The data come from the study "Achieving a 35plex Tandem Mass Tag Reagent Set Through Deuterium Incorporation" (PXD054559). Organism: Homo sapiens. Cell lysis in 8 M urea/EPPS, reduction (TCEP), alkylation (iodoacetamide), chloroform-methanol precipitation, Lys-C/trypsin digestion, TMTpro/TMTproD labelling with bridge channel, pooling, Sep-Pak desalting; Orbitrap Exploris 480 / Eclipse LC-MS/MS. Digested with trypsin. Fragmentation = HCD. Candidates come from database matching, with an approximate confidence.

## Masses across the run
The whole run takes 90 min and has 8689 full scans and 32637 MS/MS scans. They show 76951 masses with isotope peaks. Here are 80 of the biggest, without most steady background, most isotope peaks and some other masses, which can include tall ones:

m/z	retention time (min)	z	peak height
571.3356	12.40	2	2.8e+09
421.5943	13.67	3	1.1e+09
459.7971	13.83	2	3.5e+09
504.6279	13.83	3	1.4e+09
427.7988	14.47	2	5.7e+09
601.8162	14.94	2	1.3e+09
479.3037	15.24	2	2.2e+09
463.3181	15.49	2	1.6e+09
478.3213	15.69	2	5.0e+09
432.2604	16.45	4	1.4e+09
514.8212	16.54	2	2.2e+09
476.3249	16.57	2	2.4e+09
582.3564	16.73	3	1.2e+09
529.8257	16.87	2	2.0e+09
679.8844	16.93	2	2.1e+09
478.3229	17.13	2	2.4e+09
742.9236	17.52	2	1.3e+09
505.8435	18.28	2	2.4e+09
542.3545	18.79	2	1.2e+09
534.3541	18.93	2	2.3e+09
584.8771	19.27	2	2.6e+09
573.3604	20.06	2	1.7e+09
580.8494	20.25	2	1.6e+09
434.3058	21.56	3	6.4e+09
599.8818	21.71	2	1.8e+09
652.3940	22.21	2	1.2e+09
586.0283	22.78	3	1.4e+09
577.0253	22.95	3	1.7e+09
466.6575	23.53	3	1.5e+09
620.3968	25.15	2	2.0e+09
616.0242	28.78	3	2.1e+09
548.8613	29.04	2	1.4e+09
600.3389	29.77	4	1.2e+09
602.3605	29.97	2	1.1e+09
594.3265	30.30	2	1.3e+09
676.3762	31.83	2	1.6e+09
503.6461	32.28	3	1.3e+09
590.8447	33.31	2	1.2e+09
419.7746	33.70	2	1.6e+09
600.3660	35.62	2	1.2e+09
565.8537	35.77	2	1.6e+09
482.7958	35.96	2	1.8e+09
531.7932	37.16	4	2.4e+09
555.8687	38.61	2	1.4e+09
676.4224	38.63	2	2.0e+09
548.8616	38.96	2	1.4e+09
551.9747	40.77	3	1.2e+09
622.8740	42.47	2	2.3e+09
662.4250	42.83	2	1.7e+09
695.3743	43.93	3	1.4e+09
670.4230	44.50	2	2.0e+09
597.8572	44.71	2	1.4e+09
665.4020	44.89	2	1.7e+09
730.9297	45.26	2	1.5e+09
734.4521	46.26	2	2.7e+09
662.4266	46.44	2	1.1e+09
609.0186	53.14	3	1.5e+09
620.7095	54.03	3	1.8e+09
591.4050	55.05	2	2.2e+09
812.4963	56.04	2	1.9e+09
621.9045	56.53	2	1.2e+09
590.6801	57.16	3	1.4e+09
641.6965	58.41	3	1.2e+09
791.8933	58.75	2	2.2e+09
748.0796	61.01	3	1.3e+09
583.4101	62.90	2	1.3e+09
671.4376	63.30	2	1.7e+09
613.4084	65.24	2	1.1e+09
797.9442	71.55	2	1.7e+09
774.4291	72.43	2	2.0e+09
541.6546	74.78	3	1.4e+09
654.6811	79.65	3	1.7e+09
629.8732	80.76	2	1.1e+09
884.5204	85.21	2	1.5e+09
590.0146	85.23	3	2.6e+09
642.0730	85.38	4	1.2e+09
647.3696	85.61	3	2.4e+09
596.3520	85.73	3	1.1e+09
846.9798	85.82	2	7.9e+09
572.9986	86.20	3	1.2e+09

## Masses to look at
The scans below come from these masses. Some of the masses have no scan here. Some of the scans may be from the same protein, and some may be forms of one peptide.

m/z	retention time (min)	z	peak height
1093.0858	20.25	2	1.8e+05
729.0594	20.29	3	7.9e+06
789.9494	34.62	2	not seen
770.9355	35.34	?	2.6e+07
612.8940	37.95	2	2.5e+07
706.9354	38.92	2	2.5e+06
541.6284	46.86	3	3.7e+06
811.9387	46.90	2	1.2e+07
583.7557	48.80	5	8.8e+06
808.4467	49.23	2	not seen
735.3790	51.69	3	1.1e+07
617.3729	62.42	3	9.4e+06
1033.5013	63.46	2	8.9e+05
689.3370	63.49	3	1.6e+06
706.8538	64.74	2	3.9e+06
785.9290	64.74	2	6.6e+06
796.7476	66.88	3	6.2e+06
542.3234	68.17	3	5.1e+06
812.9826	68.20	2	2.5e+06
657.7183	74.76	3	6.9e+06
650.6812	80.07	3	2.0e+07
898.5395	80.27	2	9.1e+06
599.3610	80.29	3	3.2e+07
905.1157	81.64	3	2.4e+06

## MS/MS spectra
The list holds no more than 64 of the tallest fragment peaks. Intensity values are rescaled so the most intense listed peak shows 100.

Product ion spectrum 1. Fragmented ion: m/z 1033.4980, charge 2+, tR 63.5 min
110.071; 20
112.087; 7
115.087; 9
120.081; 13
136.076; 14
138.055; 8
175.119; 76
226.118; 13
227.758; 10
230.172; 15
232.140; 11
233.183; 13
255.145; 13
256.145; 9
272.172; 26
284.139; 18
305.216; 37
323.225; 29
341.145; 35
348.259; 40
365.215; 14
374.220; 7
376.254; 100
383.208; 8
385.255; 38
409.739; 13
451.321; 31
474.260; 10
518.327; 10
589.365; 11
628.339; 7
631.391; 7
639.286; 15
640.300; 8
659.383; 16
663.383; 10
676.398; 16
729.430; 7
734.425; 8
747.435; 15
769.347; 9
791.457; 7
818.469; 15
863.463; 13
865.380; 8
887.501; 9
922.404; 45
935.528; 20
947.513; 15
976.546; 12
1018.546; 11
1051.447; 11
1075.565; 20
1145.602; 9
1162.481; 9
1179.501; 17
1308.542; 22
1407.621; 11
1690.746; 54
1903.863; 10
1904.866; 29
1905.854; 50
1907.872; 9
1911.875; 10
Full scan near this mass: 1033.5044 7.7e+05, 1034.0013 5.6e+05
Candidate: [+304.2071]-APWVEQEGPEYWDR
Confidence: high
Protein: HLA class I histocompatibility antigen, C alpha chain (HLA-C, P10321)
Fragment matches: 376.254 = b1 | 175.119 = y1 | 1690.746 = y13 | 922.404 = y7 | 348.259 = a1 | 305.216 = tag ion | 1308.542 = y10 | 1179.501 = y9 | 659.383 = b3 | 639.286 = y4 | 136.076 = immonium Y | 1407.621 = y11 | 1051.447 = y8 | 1162.481 = y9-NH3 | 769.347 = internal PWVEQE | 887.501 = b5 | 865.380 = y6 | 383.208 = internal PWV | 112.087 = immonium R-NH3 | 631.391 = a3

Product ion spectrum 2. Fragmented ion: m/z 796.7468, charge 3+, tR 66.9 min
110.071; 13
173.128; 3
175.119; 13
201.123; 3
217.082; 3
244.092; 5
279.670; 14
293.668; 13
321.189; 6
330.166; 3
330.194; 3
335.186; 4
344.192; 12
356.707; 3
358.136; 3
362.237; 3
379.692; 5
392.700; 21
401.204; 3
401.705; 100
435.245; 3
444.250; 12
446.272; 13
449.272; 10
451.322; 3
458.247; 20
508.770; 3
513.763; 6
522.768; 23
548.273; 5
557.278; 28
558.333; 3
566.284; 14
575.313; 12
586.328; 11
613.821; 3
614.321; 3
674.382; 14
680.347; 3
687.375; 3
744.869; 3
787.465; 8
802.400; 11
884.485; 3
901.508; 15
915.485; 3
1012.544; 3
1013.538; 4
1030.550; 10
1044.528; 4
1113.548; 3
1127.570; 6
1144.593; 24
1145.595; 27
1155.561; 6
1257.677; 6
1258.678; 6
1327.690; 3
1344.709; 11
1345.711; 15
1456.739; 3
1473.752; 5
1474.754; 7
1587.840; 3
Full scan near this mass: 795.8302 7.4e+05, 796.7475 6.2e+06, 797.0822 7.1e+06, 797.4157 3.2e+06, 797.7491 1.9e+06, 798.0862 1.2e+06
Candidate: [+304.2071]-GSHTDLESINENLVESALR
Confidence: high
Protein: Serine/threonine-protein kinase Nek3 (NEK3, P51956)
Fragment matches: 401.705 = b5^2+ | 557.278 = b8-H2O^2+ | 1145.595 = y10 13C | 1144.593 = y10 | 522.768 = b7^2+ | 392.700 = b5-H2O^2+ | 458.247 = b6^2+ | 901.508 = y8 | 1345.711 = y12 13C | 566.284 = b8^2+ | 674.382 = y6 | 110.071 = immonium H | 293.668 = b3^2+ | 175.119 = y1 | 446.272 = y4 | 344.192 = b4^2+ | 575.313 = y5 | 586.328 = b3 | 1344.709 = y12 | 802.400 = b5 | 1030.550 = y9 | 449.272 = b2 | 787.465 = y7 | 1474.754 = y13 13C | 513.763 = b7-H2O^2+ | 1258.678 = y11 13C | 1127.570 = y10-NH3 | 1257.677 = y11 | 244.092 = internal NE | 1473.752 = y13 | 1044.528 = b7 | 335.186 = b4-H2O^2+ | 915.485 = b6 | 687.375 = b4 | 201.123 = internal SI | 558.333 = a3 | 401.204 = internal ESAL | 1327.690 = y12-NH3 | 217.082 = internal TD | 362.237 = b1 | 173.128 = internal SI-CO | 613.821 = b9-H2O^2+ | 614.321 = b9-H2O^2+ 13C | 1113.548 = b8-H2O | 358.136 = internal NEN | 884.485 = y8-NH3 | 1456.739 = y13-NH3 | 330.166 = internal TDL | 1012.544 = y9-H2O

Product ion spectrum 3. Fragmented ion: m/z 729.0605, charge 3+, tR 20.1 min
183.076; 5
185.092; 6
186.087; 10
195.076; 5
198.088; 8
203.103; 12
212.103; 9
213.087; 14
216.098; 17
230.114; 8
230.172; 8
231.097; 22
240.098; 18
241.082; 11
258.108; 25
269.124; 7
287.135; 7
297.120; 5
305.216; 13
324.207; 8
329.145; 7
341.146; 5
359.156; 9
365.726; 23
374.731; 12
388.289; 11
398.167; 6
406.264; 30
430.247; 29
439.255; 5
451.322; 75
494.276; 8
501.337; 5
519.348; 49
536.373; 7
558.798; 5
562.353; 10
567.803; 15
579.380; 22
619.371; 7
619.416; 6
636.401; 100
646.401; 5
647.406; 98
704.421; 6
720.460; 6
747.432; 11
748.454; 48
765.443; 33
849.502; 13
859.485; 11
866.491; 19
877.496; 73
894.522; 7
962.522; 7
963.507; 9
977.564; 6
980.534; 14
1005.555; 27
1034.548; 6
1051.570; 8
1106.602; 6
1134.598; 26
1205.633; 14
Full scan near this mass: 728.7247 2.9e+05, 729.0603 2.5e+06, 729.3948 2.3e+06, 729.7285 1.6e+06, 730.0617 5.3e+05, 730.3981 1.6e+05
Candidate: [+304.2071]-TLQTEQEANTEGQK[+304.2071]
Confidence: high
Protein: A-kinase anchor protein 9 (AKAP9, Q99996)
Fragment matches: 636.401 = y3 | 647.406 = b3 | 451.322 = y1 | 877.496 = b5 | 519.348 = b2 | 748.454 = b4 | 765.443 = y4 | 406.264 = b1 | 1005.555 = b6 | 1134.598 = b7 | 258.108 = internal EQ | 231.097 = internal TE | 579.380 = y2 | 866.491 = y5 | 240.098 = internal EQ-H2O | 216.098 = internal NT | 213.087 = internal TE-H2O | 1205.633 = b8 | 980.534 = y6 | 305.216 = tag ion | 849.502 = a5 | 203.103 = internal TE-CO | 747.432 = y4-H2O | 859.485 = b5-H2O | 186.087 = internal AN | 562.353 = y2-NH3 | 212.103 = internal QT-H2O | 963.507 = y6-NH3 | 359.156 = internal QTE | 230.114 = internal QT | 198.088 = internal NT-H2O | 1051.570 = y7 | 287.135 = internal ANT | 619.371 = y3-NH3 | 269.124 = internal ANT-H2O | 329.145 = internal QEA | 962.522 = y6-H2O | 619.416 = a3 | 1034.548 = y7-NH3 | 720.460 = a4 | 1106.602 = a7 | 977.564 = a6 | 341.146 = internal QTE-H2O | 501.337 = b2-H2O

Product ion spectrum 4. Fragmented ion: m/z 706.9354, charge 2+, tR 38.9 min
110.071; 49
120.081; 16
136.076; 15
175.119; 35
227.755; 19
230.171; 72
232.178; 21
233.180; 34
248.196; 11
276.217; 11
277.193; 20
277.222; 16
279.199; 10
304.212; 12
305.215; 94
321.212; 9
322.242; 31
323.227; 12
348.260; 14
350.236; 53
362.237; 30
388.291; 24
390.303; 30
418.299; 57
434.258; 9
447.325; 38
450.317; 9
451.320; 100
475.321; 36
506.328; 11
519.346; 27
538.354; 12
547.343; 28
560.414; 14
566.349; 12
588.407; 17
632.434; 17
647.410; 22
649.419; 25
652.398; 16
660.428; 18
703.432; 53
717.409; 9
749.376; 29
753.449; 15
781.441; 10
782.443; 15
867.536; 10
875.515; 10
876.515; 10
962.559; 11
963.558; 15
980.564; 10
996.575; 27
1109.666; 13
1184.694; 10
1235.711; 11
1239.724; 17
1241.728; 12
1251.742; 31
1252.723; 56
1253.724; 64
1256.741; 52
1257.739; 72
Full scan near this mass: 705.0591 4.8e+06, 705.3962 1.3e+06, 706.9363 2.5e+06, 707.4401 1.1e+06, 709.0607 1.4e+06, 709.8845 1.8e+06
Candidate: [+304.2071]-LELTNSK[+304.2071]
Confidence: medium
Not ruled out: [+304.2071]-LEITNSK[+304.2071] - very low
I/L variants: identical fragment masses.
Protein: A-kinase anchor protein 9 (AKAP9, Q99996) (or a close relative), if the peptide is right
Fragment matches, assuming the first: 451.320 = y1 | 305.215 = tag ion | 418.299 = b1 | 390.303 = a1 | 547.343 = b2 | 519.346 = a2 | 660.428 = b3 | 632.434 = a3 | 652.398 = y3 | 753.449 = y4 | 538.354 = y2 | 962.559 = b6 | 876.515 = b5 13C | 875.515 = b5

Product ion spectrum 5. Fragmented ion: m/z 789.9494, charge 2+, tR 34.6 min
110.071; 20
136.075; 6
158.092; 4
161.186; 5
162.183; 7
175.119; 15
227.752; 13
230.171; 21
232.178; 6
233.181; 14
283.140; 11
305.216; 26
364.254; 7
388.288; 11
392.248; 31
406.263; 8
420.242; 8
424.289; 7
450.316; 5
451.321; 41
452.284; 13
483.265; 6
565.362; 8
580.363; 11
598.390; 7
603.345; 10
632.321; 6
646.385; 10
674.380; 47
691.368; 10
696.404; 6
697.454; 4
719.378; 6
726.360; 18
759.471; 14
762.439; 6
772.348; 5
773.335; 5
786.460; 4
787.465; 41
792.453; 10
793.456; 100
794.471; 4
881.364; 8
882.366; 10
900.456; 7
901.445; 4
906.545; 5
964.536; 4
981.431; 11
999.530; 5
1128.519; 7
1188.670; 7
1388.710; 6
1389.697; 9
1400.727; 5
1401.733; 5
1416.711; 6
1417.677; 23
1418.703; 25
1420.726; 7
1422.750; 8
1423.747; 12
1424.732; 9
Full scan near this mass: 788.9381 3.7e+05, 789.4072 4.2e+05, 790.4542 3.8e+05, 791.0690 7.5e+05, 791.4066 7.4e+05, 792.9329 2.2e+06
Candidate: [+304.2071]-FYGNNVEK[+304.2071]
Confidence: fairly high
Protein: Sentrin-specific protease 6 (SENP6, Q9GZR1)
Fragment matches: 451.321 = y1 | 305.216 = tag ion | 452.284 = b1 | 580.363 = y2 | 900.456 = b5 | 424.289 = a1 | 136.075 = immonium Y | 999.530 = b6 | 964.536 = y6

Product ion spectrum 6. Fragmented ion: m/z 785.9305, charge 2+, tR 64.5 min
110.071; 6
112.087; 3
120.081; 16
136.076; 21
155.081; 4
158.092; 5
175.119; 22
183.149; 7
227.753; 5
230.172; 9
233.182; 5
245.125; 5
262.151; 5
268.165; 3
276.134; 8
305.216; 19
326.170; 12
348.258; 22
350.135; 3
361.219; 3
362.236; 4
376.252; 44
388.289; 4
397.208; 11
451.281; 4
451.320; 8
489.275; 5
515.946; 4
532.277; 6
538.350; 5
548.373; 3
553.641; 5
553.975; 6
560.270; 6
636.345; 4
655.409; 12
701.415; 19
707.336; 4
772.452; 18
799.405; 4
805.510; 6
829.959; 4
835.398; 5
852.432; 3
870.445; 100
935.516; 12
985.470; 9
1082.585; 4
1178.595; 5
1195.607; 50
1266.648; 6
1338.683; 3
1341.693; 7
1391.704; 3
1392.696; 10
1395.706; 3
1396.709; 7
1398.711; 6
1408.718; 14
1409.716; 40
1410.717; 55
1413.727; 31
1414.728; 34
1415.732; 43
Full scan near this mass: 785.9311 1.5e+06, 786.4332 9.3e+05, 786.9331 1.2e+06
Candidate: [+304.2071]-APLDAYFQVSR
Confidence: high
Protein: E3 ubiquitin-protein ligase RFWD3 (RFWD3, Q6PCD5)
Fragment matches: 870.445 = y7 | 1195.607 = y10 | 376.252 = b1 | 348.258 = a1 | 175.119 = y1 | 136.076 = immonium Y | 701.415 = b4 | 305.216 = tag ion | 772.452 = b5 | 120.081 = immonium F | 326.170 = internal PLD | 935.516 = b6 | 397.208 = internal PLDA | 985.470 = y8 | 276.134 = internal FQ | 560.270 = internal PLDAY | 262.151 = y2 | 489.275 = y4 | 158.092 = y1-NH3 | 245.125 = y2-NH3 | 636.345 = y5 | 1082.585 = b7 | 799.405 = y6 | 707.336 = internal PLDAYF | 112.087 = immonium R-NH3 | 852.432 = y7-H2O | 350.135 = internal DAY | 361.219 = y3

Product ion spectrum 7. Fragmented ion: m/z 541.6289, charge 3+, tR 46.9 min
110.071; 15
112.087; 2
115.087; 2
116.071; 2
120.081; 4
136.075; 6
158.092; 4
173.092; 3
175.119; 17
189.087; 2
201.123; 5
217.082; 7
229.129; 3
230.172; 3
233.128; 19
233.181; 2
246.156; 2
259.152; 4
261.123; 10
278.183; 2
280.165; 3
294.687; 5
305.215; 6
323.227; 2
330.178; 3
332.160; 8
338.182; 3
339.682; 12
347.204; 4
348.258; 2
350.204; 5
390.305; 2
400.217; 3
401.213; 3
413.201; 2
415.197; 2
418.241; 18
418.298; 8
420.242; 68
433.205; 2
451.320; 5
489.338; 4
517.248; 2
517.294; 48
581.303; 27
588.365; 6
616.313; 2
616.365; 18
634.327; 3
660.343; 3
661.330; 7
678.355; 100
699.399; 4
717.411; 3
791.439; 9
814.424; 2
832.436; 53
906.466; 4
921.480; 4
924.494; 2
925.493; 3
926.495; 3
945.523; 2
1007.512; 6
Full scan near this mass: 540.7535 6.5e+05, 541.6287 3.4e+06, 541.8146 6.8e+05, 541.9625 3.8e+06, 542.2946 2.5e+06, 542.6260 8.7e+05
Candidate: [+304.2071]-DPVTDIPYATAR
Confidence: high
Protein: Vacuolar protein sorting-associated protein 72 homolog (VPS72, Q15906)
Fragment matches: 678.355 = y6 | 420.242 = b1 | 832.436 = b5 | 517.294 = b2 | 581.303 = y5 | 233.128 = internal PY-CO | 418.241 = y4 | 616.365 = b3 | 175.119 = y1 | 339.682 = y6^2+ | 261.123 = internal PY | 791.439 = y7 | 332.160 = internal PYA | 661.330 = y6-NH3 | 217.082 = internal TD | 588.365 = a3 | 305.215 = tag ion | 1007.512 = y9 | 136.075 = immonium Y | 201.123 = internal VT | 906.466 = y8 | 347.204 = y3 | 699.399 = b4-H2O | 158.092 = y1-NH3 | 229.129 = y2-NH3 | 330.178 = y3-NH3 | 173.092 = internal AT | 401.213 = y4-NH3 | 717.411 = b4 | 660.343 = y6-H2O | 814.424 = b5-H2O | 246.156 = y2 | 112.087 = immonium R-NH3 | 433.205 = internal PYAT | 945.523 = b6 | 413.201 = internal PVTD | 189.087 = internal TD-CO

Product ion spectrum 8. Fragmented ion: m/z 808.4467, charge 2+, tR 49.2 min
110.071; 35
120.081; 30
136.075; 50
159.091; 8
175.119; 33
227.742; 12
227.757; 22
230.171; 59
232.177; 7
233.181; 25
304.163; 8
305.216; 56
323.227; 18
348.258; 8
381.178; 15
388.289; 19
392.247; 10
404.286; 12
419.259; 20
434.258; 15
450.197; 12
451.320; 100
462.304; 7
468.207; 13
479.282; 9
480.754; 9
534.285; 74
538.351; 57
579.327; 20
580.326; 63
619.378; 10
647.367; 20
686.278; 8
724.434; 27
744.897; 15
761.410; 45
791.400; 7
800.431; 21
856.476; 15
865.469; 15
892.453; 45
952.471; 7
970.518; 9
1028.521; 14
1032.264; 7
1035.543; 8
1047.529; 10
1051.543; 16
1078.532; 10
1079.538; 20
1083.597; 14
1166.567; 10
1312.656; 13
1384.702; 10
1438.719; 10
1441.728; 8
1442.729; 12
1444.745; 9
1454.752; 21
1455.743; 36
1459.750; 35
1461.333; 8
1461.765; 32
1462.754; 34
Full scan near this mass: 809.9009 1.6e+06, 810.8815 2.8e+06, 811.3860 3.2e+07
Candidate: [+304.2071]-NDINMWSK[+304.2071]
Confidence: fairly high
Protein: A-kinase anchor protein 9 (AKAP9, Q99996)
Fragment matches: 451.320 = y1 | 534.285 = b2 | 538.351 = y2 | 305.216 = tag ion | 892.453 = b5 | 761.410 = b4 | 724.434 = y3 | 419.259 = b1 | 647.367 = b3 | 1078.532 = b6 | 619.378 = a3 | 159.091 = immonium W

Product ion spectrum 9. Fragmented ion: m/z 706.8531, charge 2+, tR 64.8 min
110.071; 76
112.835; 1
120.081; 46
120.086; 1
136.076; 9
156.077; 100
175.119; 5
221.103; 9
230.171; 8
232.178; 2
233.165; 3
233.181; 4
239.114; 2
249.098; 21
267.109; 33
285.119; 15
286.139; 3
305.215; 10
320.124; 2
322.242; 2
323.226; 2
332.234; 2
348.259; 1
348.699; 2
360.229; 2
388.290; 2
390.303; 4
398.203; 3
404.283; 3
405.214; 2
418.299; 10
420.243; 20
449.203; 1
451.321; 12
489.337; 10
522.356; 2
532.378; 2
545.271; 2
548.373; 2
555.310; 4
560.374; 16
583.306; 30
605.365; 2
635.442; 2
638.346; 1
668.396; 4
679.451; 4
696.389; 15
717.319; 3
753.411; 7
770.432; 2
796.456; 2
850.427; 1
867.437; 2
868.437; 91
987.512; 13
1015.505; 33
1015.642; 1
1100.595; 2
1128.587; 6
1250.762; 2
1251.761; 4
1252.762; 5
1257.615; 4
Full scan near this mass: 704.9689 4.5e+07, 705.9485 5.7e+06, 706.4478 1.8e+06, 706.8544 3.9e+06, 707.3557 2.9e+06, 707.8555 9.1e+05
Candidate: [+304.2071]-DYLGDFIEH
Confidence: high
Protein: Transcriptional activator protein Pur-alpha (PURA, Q00577)
Fragment matches: 156.077 = y1 | 868.437 = b5 | 110.071 = immonium H | 120.081 = immonium F | 267.109 = y2-H2O | 1015.505 = b6 | 583.306 = b2 | 420.243 = b1 | 285.119 = y2 | 696.389 = b3 | 987.512 = a6 | 305.215 = tag ion | 136.076 = immonium Y | 753.411 = b4 | 1128.587 = b7 | 668.396 = a3 | 555.310 = a2 | 286.139 = internal LGD | 717.319 = y6 | 398.203 = y3 | 1100.595 = a7 | 545.271 = y4 | 320.124 = internal GDF | 850.427 = b5-H2O | 449.203 = internal YLGD

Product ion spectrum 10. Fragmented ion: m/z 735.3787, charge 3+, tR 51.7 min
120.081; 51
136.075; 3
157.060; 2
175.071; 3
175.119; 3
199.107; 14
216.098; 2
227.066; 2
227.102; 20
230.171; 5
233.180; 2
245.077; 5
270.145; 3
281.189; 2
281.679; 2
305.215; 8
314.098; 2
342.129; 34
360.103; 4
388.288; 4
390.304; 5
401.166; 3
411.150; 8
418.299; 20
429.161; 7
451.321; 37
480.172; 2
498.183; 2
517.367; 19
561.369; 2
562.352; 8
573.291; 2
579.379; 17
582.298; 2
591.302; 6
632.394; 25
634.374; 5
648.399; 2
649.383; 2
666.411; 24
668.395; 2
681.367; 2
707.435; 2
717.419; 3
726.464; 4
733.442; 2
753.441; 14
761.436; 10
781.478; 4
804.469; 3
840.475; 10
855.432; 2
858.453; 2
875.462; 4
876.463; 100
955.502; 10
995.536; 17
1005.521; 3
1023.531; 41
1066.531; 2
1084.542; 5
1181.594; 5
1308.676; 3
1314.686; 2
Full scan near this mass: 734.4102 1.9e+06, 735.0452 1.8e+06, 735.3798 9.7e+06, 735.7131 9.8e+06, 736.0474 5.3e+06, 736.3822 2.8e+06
Candidate: [+304.2071]-LVDEDFPEDSSSQK[+304.2071]
Confidence: high
Protein: RAB7A-interacting MON1-CCZ1 complex subunit 1 (RIMOC1, A6NDU8)
Fragment matches: 876.463 = b5 | 120.081 = immonium F | 1023.531 = b6 | 451.321 = y1 | 342.129 = internal PED | 632.394 = b3 | 666.411 = y3 | 418.299 = b1 | 227.102 = internal PE | 517.367 = b2 | 995.536 = a6 | 579.379 = y2 | 753.441 = y4 | 199.107 = internal PE-CO | 840.475 = y5 | 955.502 = y6 | 761.436 = b4 | 305.215 = tag ion | 562.352 = y2-NH3 | 429.161 = internal PEDS | 591.302 = y8^2+ | 245.077 = internal DE | 390.304 = a1 | 1084.542 = y7 | 1181.594 = y8 | 360.103 = internal DED | 1005.521 = b6-H2O | 175.071 = internal SS | 582.298 = y8-H2O^2+ | 561.369 = y2-H2O | 227.066 = internal DE-H2O | 157.060 = internal SS-H2O | 858.453 = b5-H2O | 1066.531 = y7-H2O | 733.442 = a4 | 648.399 = y3-H2O | 216.098 = internal SQ | 281.679 = y2-NH3^2+ | 649.383 = y3-NH3

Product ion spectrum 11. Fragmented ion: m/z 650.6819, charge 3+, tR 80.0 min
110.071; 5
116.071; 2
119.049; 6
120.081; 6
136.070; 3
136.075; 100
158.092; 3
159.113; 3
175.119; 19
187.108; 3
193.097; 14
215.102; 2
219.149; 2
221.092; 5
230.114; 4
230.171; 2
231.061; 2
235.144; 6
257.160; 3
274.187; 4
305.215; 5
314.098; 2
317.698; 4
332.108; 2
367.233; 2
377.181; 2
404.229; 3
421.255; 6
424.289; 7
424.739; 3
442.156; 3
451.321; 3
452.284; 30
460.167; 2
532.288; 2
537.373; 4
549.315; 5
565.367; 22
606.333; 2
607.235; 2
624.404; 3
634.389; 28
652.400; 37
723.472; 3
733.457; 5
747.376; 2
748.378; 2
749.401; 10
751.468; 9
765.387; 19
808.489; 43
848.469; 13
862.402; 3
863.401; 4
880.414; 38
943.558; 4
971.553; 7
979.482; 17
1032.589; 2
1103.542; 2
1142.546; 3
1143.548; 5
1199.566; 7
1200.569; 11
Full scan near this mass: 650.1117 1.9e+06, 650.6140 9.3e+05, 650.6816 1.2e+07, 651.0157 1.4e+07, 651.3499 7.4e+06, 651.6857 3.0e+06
Candidate: [+304.2071]-FISVGYVDDTQFVR
Confidence: high
Protein: HLA class I histocompatibility antigen, C alpha chain (HLA-C, P10321) (or a close relative)
Fragment matches: 136.075 = immonium Y | 808.489 = b5 | 880.414 = y7 | 652.400 = b3 | 452.284 = b1 | 634.389 = b3-H2O | 565.367 = b2 | 175.119 = y1 | 765.387 = y6 | 979.482 = y8 | 193.097 = internal GY-CO | 1200.569 = y10 13C | 751.468 = b4 | 1199.566 = y10 | 424.289 = a1 | 971.553 = b6 | 120.081 = immonium F | 421.255 = y3 | 549.315 = y4 | 1143.548 = y9 13C | 733.457 = b4-H2O | 305.215 = tag ion | 221.092 = internal GY | 943.558 = a6 | 230.114 = internal TQ | 274.187 = y2 | 537.373 = a2 | 862.402 = y7-H2O | 723.472 = a4 | 1142.546 = y9 | 187.108 = internal SV | 158.092 = y1-NH3 | 404.229 = y3-NH3 | 624.404 = a3 | 159.113 = internal SV-CO | 257.160 = y2-NH3 | 215.102 = internal VD | 460.167 = internal DDTQ | 747.376 = y6-H2O | 314.098 = internal DDT-H2O | 532.288 = y4-NH3 | 332.108 = internal DDT | 231.061 = internal DD | 377.181 = internal TQF

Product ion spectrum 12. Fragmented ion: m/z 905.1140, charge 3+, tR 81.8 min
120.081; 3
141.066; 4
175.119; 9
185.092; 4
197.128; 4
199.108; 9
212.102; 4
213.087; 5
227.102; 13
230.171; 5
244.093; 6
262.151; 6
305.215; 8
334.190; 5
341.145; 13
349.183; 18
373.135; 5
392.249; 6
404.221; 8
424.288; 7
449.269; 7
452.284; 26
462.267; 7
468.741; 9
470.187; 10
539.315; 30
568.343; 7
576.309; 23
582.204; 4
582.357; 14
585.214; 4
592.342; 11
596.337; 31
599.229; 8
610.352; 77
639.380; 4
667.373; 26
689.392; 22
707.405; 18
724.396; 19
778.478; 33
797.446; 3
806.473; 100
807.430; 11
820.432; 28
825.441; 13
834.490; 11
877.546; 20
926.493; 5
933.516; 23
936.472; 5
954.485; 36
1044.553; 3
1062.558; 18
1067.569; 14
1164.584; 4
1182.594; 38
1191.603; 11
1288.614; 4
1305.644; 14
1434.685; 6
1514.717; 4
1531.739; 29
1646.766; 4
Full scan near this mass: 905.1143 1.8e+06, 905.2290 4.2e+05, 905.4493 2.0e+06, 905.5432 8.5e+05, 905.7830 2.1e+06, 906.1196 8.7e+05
Candidate: [+304.2071]-SGFAGTEIDPENEELMLNISSR
Confidence: high
Protein: A-kinase anchor protein 9 (AKAP9, Q99996)
Fragment matches: 1182.594 = b9 | 954.485 = b7 | 596.337 = b3 | 1531.739 = y13 | 820.432 = y7 | 667.373 = b4 | 933.516 = y8 | 576.309 = y5 | 689.392 = y6 | 724.396 = b5 | 1062.558 = y9 | 349.183 = y3 | 1305.644 = y11 | 1067.569 = b8 | 825.441 = b6 | 341.145 = internal PEN | 227.102 = internal PE | 1191.603 = y10 | 807.430 = b6-H2O | 470.187 = internal PENE | 175.119 = y1 | 199.108 = internal PE-CO | 305.215 = tag ion | 599.229 = internal PENEE | 449.269 = b2 | 568.343 = a3 | 462.267 = y4 | 244.093 = internal EN | 262.151 = y2 | 392.249 = b1 | 1434.685 = y12 | 936.472 = b7-H2O | 926.493 = a7 | 213.087 = internal DP | 373.135 = internal ENE | 1646.766 = y14 | 639.380 = a4 | 1514.717 = y13-NH3 | 1164.584 = b9-H2O | 1288.614 = y11-NH3 | 185.092 = internal DP-CO | 797.446 = a6 | 120.081 = immonium F | 1044.553 = y9-H2O

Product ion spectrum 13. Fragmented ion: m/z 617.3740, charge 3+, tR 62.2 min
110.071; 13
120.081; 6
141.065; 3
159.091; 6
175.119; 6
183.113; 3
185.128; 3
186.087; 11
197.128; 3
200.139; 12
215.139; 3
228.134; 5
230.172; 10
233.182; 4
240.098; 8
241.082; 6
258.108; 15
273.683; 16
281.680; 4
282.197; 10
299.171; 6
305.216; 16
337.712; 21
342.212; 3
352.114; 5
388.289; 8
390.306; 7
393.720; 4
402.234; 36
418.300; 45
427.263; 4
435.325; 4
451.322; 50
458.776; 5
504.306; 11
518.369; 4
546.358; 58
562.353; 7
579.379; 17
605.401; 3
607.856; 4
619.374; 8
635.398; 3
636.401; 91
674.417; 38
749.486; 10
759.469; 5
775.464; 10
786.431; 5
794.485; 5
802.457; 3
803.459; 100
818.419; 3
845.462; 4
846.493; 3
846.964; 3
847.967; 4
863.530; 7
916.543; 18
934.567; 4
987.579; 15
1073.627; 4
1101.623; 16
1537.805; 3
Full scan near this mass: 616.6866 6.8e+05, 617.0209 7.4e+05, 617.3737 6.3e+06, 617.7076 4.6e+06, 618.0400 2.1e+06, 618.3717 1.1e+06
Candidate: [+304.2071]-LQQELANIGQK[+304.2071]
Confidence: high
Protein: A-kinase anchor protein 9 (AKAP9, Q99996)
Fragment matches: 803.459 = b4 | 636.401 = y3 | 546.358 = b2 | 451.322 = y1 | 418.300 = b1 | 674.417 = b3 | 916.543 = b5 | 579.379 = y2 | 305.216 = tag ion | 1101.623 = b7 | 987.579 = b6 | 258.108 = internal QE | 200.139 = internal NI-CO | 186.087 = internal AN | 749.486 = y4 | 775.464 = a4 | 619.374 = y3-NH3 | 240.098 = internal QE-H2O | 562.353 = y2-NH3 | 390.306 = a1 | 863.530 = y5 | 299.171 = internal LAN | 228.134 = internal NI | 786.431 = b4-NH3 | 934.567 = y6 | 281.680 = y2-NH3^2+ | 1073.627 = a7 | 185.128 = internal LA

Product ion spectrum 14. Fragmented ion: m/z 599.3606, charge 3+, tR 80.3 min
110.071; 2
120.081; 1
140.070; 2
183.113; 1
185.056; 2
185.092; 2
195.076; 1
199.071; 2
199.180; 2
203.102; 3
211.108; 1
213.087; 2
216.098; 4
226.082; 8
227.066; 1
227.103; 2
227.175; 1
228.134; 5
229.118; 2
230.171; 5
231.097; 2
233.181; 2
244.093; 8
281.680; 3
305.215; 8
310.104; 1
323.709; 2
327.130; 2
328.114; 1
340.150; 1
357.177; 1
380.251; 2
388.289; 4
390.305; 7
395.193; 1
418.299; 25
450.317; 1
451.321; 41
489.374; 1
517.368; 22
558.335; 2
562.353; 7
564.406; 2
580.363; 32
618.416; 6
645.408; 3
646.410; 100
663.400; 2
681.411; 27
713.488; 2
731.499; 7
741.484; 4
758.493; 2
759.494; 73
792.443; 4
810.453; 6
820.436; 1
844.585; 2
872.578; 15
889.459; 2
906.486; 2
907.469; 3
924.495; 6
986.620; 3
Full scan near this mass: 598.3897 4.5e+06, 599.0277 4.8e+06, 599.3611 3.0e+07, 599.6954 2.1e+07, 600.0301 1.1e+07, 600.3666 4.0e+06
Candidate: [+304.2071]-IVELLNETEK[+304.2071]
Confidence: high
Protein: A-kinase anchor protein 9 (AKAP9, Q99996)
Fragment matches: 646.410 = b3 | 759.494 = b4 | 451.321 = y1 | 580.363 = y2 | 681.411 = y3 | 418.299 = b1 | 517.368 = b2 | 872.578 = b5 | 305.215 = tag ion | 244.093 = internal NE | 226.082 = internal NE-H2O | 731.499 = a4 | 562.353 = y2-H2O | 390.305 = a1 | 924.495 = y5 | 810.453 = y4 | 618.416 = a3 | 228.134 = internal LN | 216.098 = internal NE-CO | 792.443 = y4-H2O | 741.484 = b4-H2O | 986.620 = b6 | 907.469 = y5-NH3 | 281.680 = y2-H2O^2+ | 203.102 = internal ET-CO | 213.087 = internal ET-H2O | 199.180 = internal LL-CO | 231.097 = internal ET | 844.585 = a5 | 663.400 = y3-H2O | 906.486 = y5-H2O | 229.118 = internal VE | 227.175 = internal LL | 357.177 = internal LNE | 489.374 = a2 | 211.108 = internal VE-H2O

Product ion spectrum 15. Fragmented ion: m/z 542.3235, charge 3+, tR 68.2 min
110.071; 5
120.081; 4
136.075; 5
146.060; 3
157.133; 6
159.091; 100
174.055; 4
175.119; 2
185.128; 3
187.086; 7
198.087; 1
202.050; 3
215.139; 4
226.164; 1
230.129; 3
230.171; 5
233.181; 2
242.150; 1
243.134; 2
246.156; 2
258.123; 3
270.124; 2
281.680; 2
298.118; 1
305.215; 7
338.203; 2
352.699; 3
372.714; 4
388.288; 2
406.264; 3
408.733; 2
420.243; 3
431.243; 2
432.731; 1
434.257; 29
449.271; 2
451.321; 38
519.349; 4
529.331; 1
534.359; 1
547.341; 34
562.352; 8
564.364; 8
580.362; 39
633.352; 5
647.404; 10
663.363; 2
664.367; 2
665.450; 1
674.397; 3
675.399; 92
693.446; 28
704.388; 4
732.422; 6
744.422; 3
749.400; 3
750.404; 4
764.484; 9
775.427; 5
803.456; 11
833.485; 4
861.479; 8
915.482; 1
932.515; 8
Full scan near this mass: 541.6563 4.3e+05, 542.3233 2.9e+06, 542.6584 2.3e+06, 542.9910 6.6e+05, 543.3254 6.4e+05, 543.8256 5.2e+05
Candidate: [+304.2071]-ELQWALEK[+304.2071]
Confidence: high
Protein: A-kinase anchor protein 9 (AKAP9, Q99996)
Fragment matches: 159.091 = immonium W | 675.399 = b3 | 580.362 = y2 | 451.321 = y1 | 547.341 = b2 | 434.257 = b1 | 693.446 = y3 | 647.404 = a3 | 764.484 = y4 | 861.479 = b4 | 932.515 = b5 | 562.352 = y2-H2O | 305.215 = tag ion | 157.133 = internal AL-CO | 215.139 = internal LE-CO | 833.485 = a4 | 519.349 = a2 | 258.123 = internal WA | 406.264 = a1 | 230.129 = internal WA-CO | 185.128 = internal AL | 281.680 = y2-H2O^2+ | 243.134 = internal LE | 529.331 = b2-H2O | 226.164 = y1^2+ | 915.482 = b5-NH3 | 242.150 = internal LQ

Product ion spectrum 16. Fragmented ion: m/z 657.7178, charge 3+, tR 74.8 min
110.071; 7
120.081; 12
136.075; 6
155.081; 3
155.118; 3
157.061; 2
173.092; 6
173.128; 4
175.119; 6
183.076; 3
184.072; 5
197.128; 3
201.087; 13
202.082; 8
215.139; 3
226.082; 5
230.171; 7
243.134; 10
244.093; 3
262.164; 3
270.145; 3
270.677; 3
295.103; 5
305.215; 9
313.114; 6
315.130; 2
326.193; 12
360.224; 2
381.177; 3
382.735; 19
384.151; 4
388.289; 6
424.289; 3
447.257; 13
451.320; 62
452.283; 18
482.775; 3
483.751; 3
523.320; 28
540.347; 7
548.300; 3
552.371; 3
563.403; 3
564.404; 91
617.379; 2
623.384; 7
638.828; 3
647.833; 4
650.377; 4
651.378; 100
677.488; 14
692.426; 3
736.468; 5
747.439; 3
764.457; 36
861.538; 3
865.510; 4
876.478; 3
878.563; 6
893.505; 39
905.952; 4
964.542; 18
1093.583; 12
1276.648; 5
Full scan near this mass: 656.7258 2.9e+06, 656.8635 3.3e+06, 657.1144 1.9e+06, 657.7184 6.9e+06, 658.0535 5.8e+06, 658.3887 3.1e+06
Candidate: [+304.2071]-FAQLEAENSILK[+304.2071]
Confidence: high
Protein: A-kinase anchor protein 9 (AKAP9, Q99996)
Fragment matches: 651.378 = b3 | 564.404 = y2 | 451.320 = y1 | 893.505 = b5 | 764.457 = b4 | 523.320 = b2 | 452.283 = b1 | 964.542 = b6 | 677.488 = y3 | 201.087 = internal EA | 1093.583 = b7 | 120.081 = immonium F | 243.134 = internal LE | 305.215 = tag ion | 202.082 = internal NS | 623.384 = a3 | 878.563 = y5 | 173.092 = internal EA-CO | 1276.648 = b9-H2O | 226.082 = internal EN-H2O | 736.468 = a4 | 184.072 = internal NS-H2O | 865.510 = a5 | 183.076 = internal EA-H2O | 244.093 = internal EN | 747.439 = b4-NH3 | 424.289 = a1 | 861.538 = y5-NH3 | 876.478 = b5-NH3 | 215.139 = internal LE-CO | 315.130 = internal AEN

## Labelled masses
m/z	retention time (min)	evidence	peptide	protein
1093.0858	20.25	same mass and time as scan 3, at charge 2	[+304.2071]-TLQTEQEANTEGQK[+304.2071]	AKAP9
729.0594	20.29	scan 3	[+304.2071]-TLQTEQEANTEGQK[+304.2071]	AKAP9
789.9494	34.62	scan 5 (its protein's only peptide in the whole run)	[+304.2071]-FYGNNVEK[+304.2071]	SENP6 (rests on one peptide)
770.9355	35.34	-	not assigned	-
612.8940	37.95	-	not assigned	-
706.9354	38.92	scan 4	[+304.2071]-LELTNSK[+304.2071] (uncertain)	AKAP9 (or a close relative), if the peptide is right
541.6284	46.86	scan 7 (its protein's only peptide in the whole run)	[+304.2071]-DPVTDIPYATAR	VPS72 (rests on one peptide)
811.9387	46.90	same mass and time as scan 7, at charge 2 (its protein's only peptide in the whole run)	[+304.2071]-DPVTDIPYATAR	VPS72 (rests on one peptide)
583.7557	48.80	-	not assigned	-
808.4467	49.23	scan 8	[+304.2071]-NDINMWSK[+304.2071]	AKAP9
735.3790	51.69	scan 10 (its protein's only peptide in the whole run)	[+304.2071]-LVDEDFPEDSSSQK[+304.2071]	RIMOC1 (rests on one peptide)
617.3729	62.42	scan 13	[+304.2071]-LQQELANIGQK[+304.2071]	AKAP9
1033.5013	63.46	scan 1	[+304.2071]-APWVEQEGPEYWDR	HLA-C
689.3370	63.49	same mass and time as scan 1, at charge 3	[+304.2071]-APWVEQEGPEYWDR	HLA-C
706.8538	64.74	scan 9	[+304.2071]-DYLGDFIEH	PURA
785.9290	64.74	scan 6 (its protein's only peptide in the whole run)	[+304.2071]-APLDAYFQVSR	RFWD3 (rests on one peptide)
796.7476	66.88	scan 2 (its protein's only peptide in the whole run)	[+304.2071]-GSHTDLESINENLVESALR	NEK3 (rests on one peptide)
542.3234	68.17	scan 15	[+304.2071]-ELQWALEK[+304.2071]	AKAP9
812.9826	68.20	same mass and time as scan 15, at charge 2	[+304.2071]-ELQWALEK[+304.2071]	AKAP9
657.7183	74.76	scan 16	[+304.2071]-FAQLEAENSILK[+304.2071]	AKAP9
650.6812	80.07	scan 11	[+304.2071]-FISVGYVDDTQFVR	HLA-C (or a close relative)
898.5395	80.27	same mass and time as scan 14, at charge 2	[+304.2071]-IVELLNETEK[+304.2071]	AKAP9
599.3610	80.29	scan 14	[+304.2071]-IVELLNETEK[+304.2071]	AKAP9
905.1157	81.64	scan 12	[+304.2071]-SGFAGTEIDPENEELMLNISSR	AKAP9

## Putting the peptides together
- Scans 1 and 11: 2 peptides of HLA class I histocompatibility antigen, C alpha chain (HLA-C, P10321). These scans cover residues 46-59 and 73-86 of its 366 residues. 1 of the peptides could also come from a close relative.
- Scans 3, 8, 12, 13, 14, 15 and 16: 7 peptides of A-kinase anchor protein 9 (AKAP9, Q99996). These scans cover residues 770-781, 1806-1813, 1828-1849, 2359-2369, 3219-3226, 3359-3368 and 3390-3403 of its 3907 residues. Scan 4 may belong here too.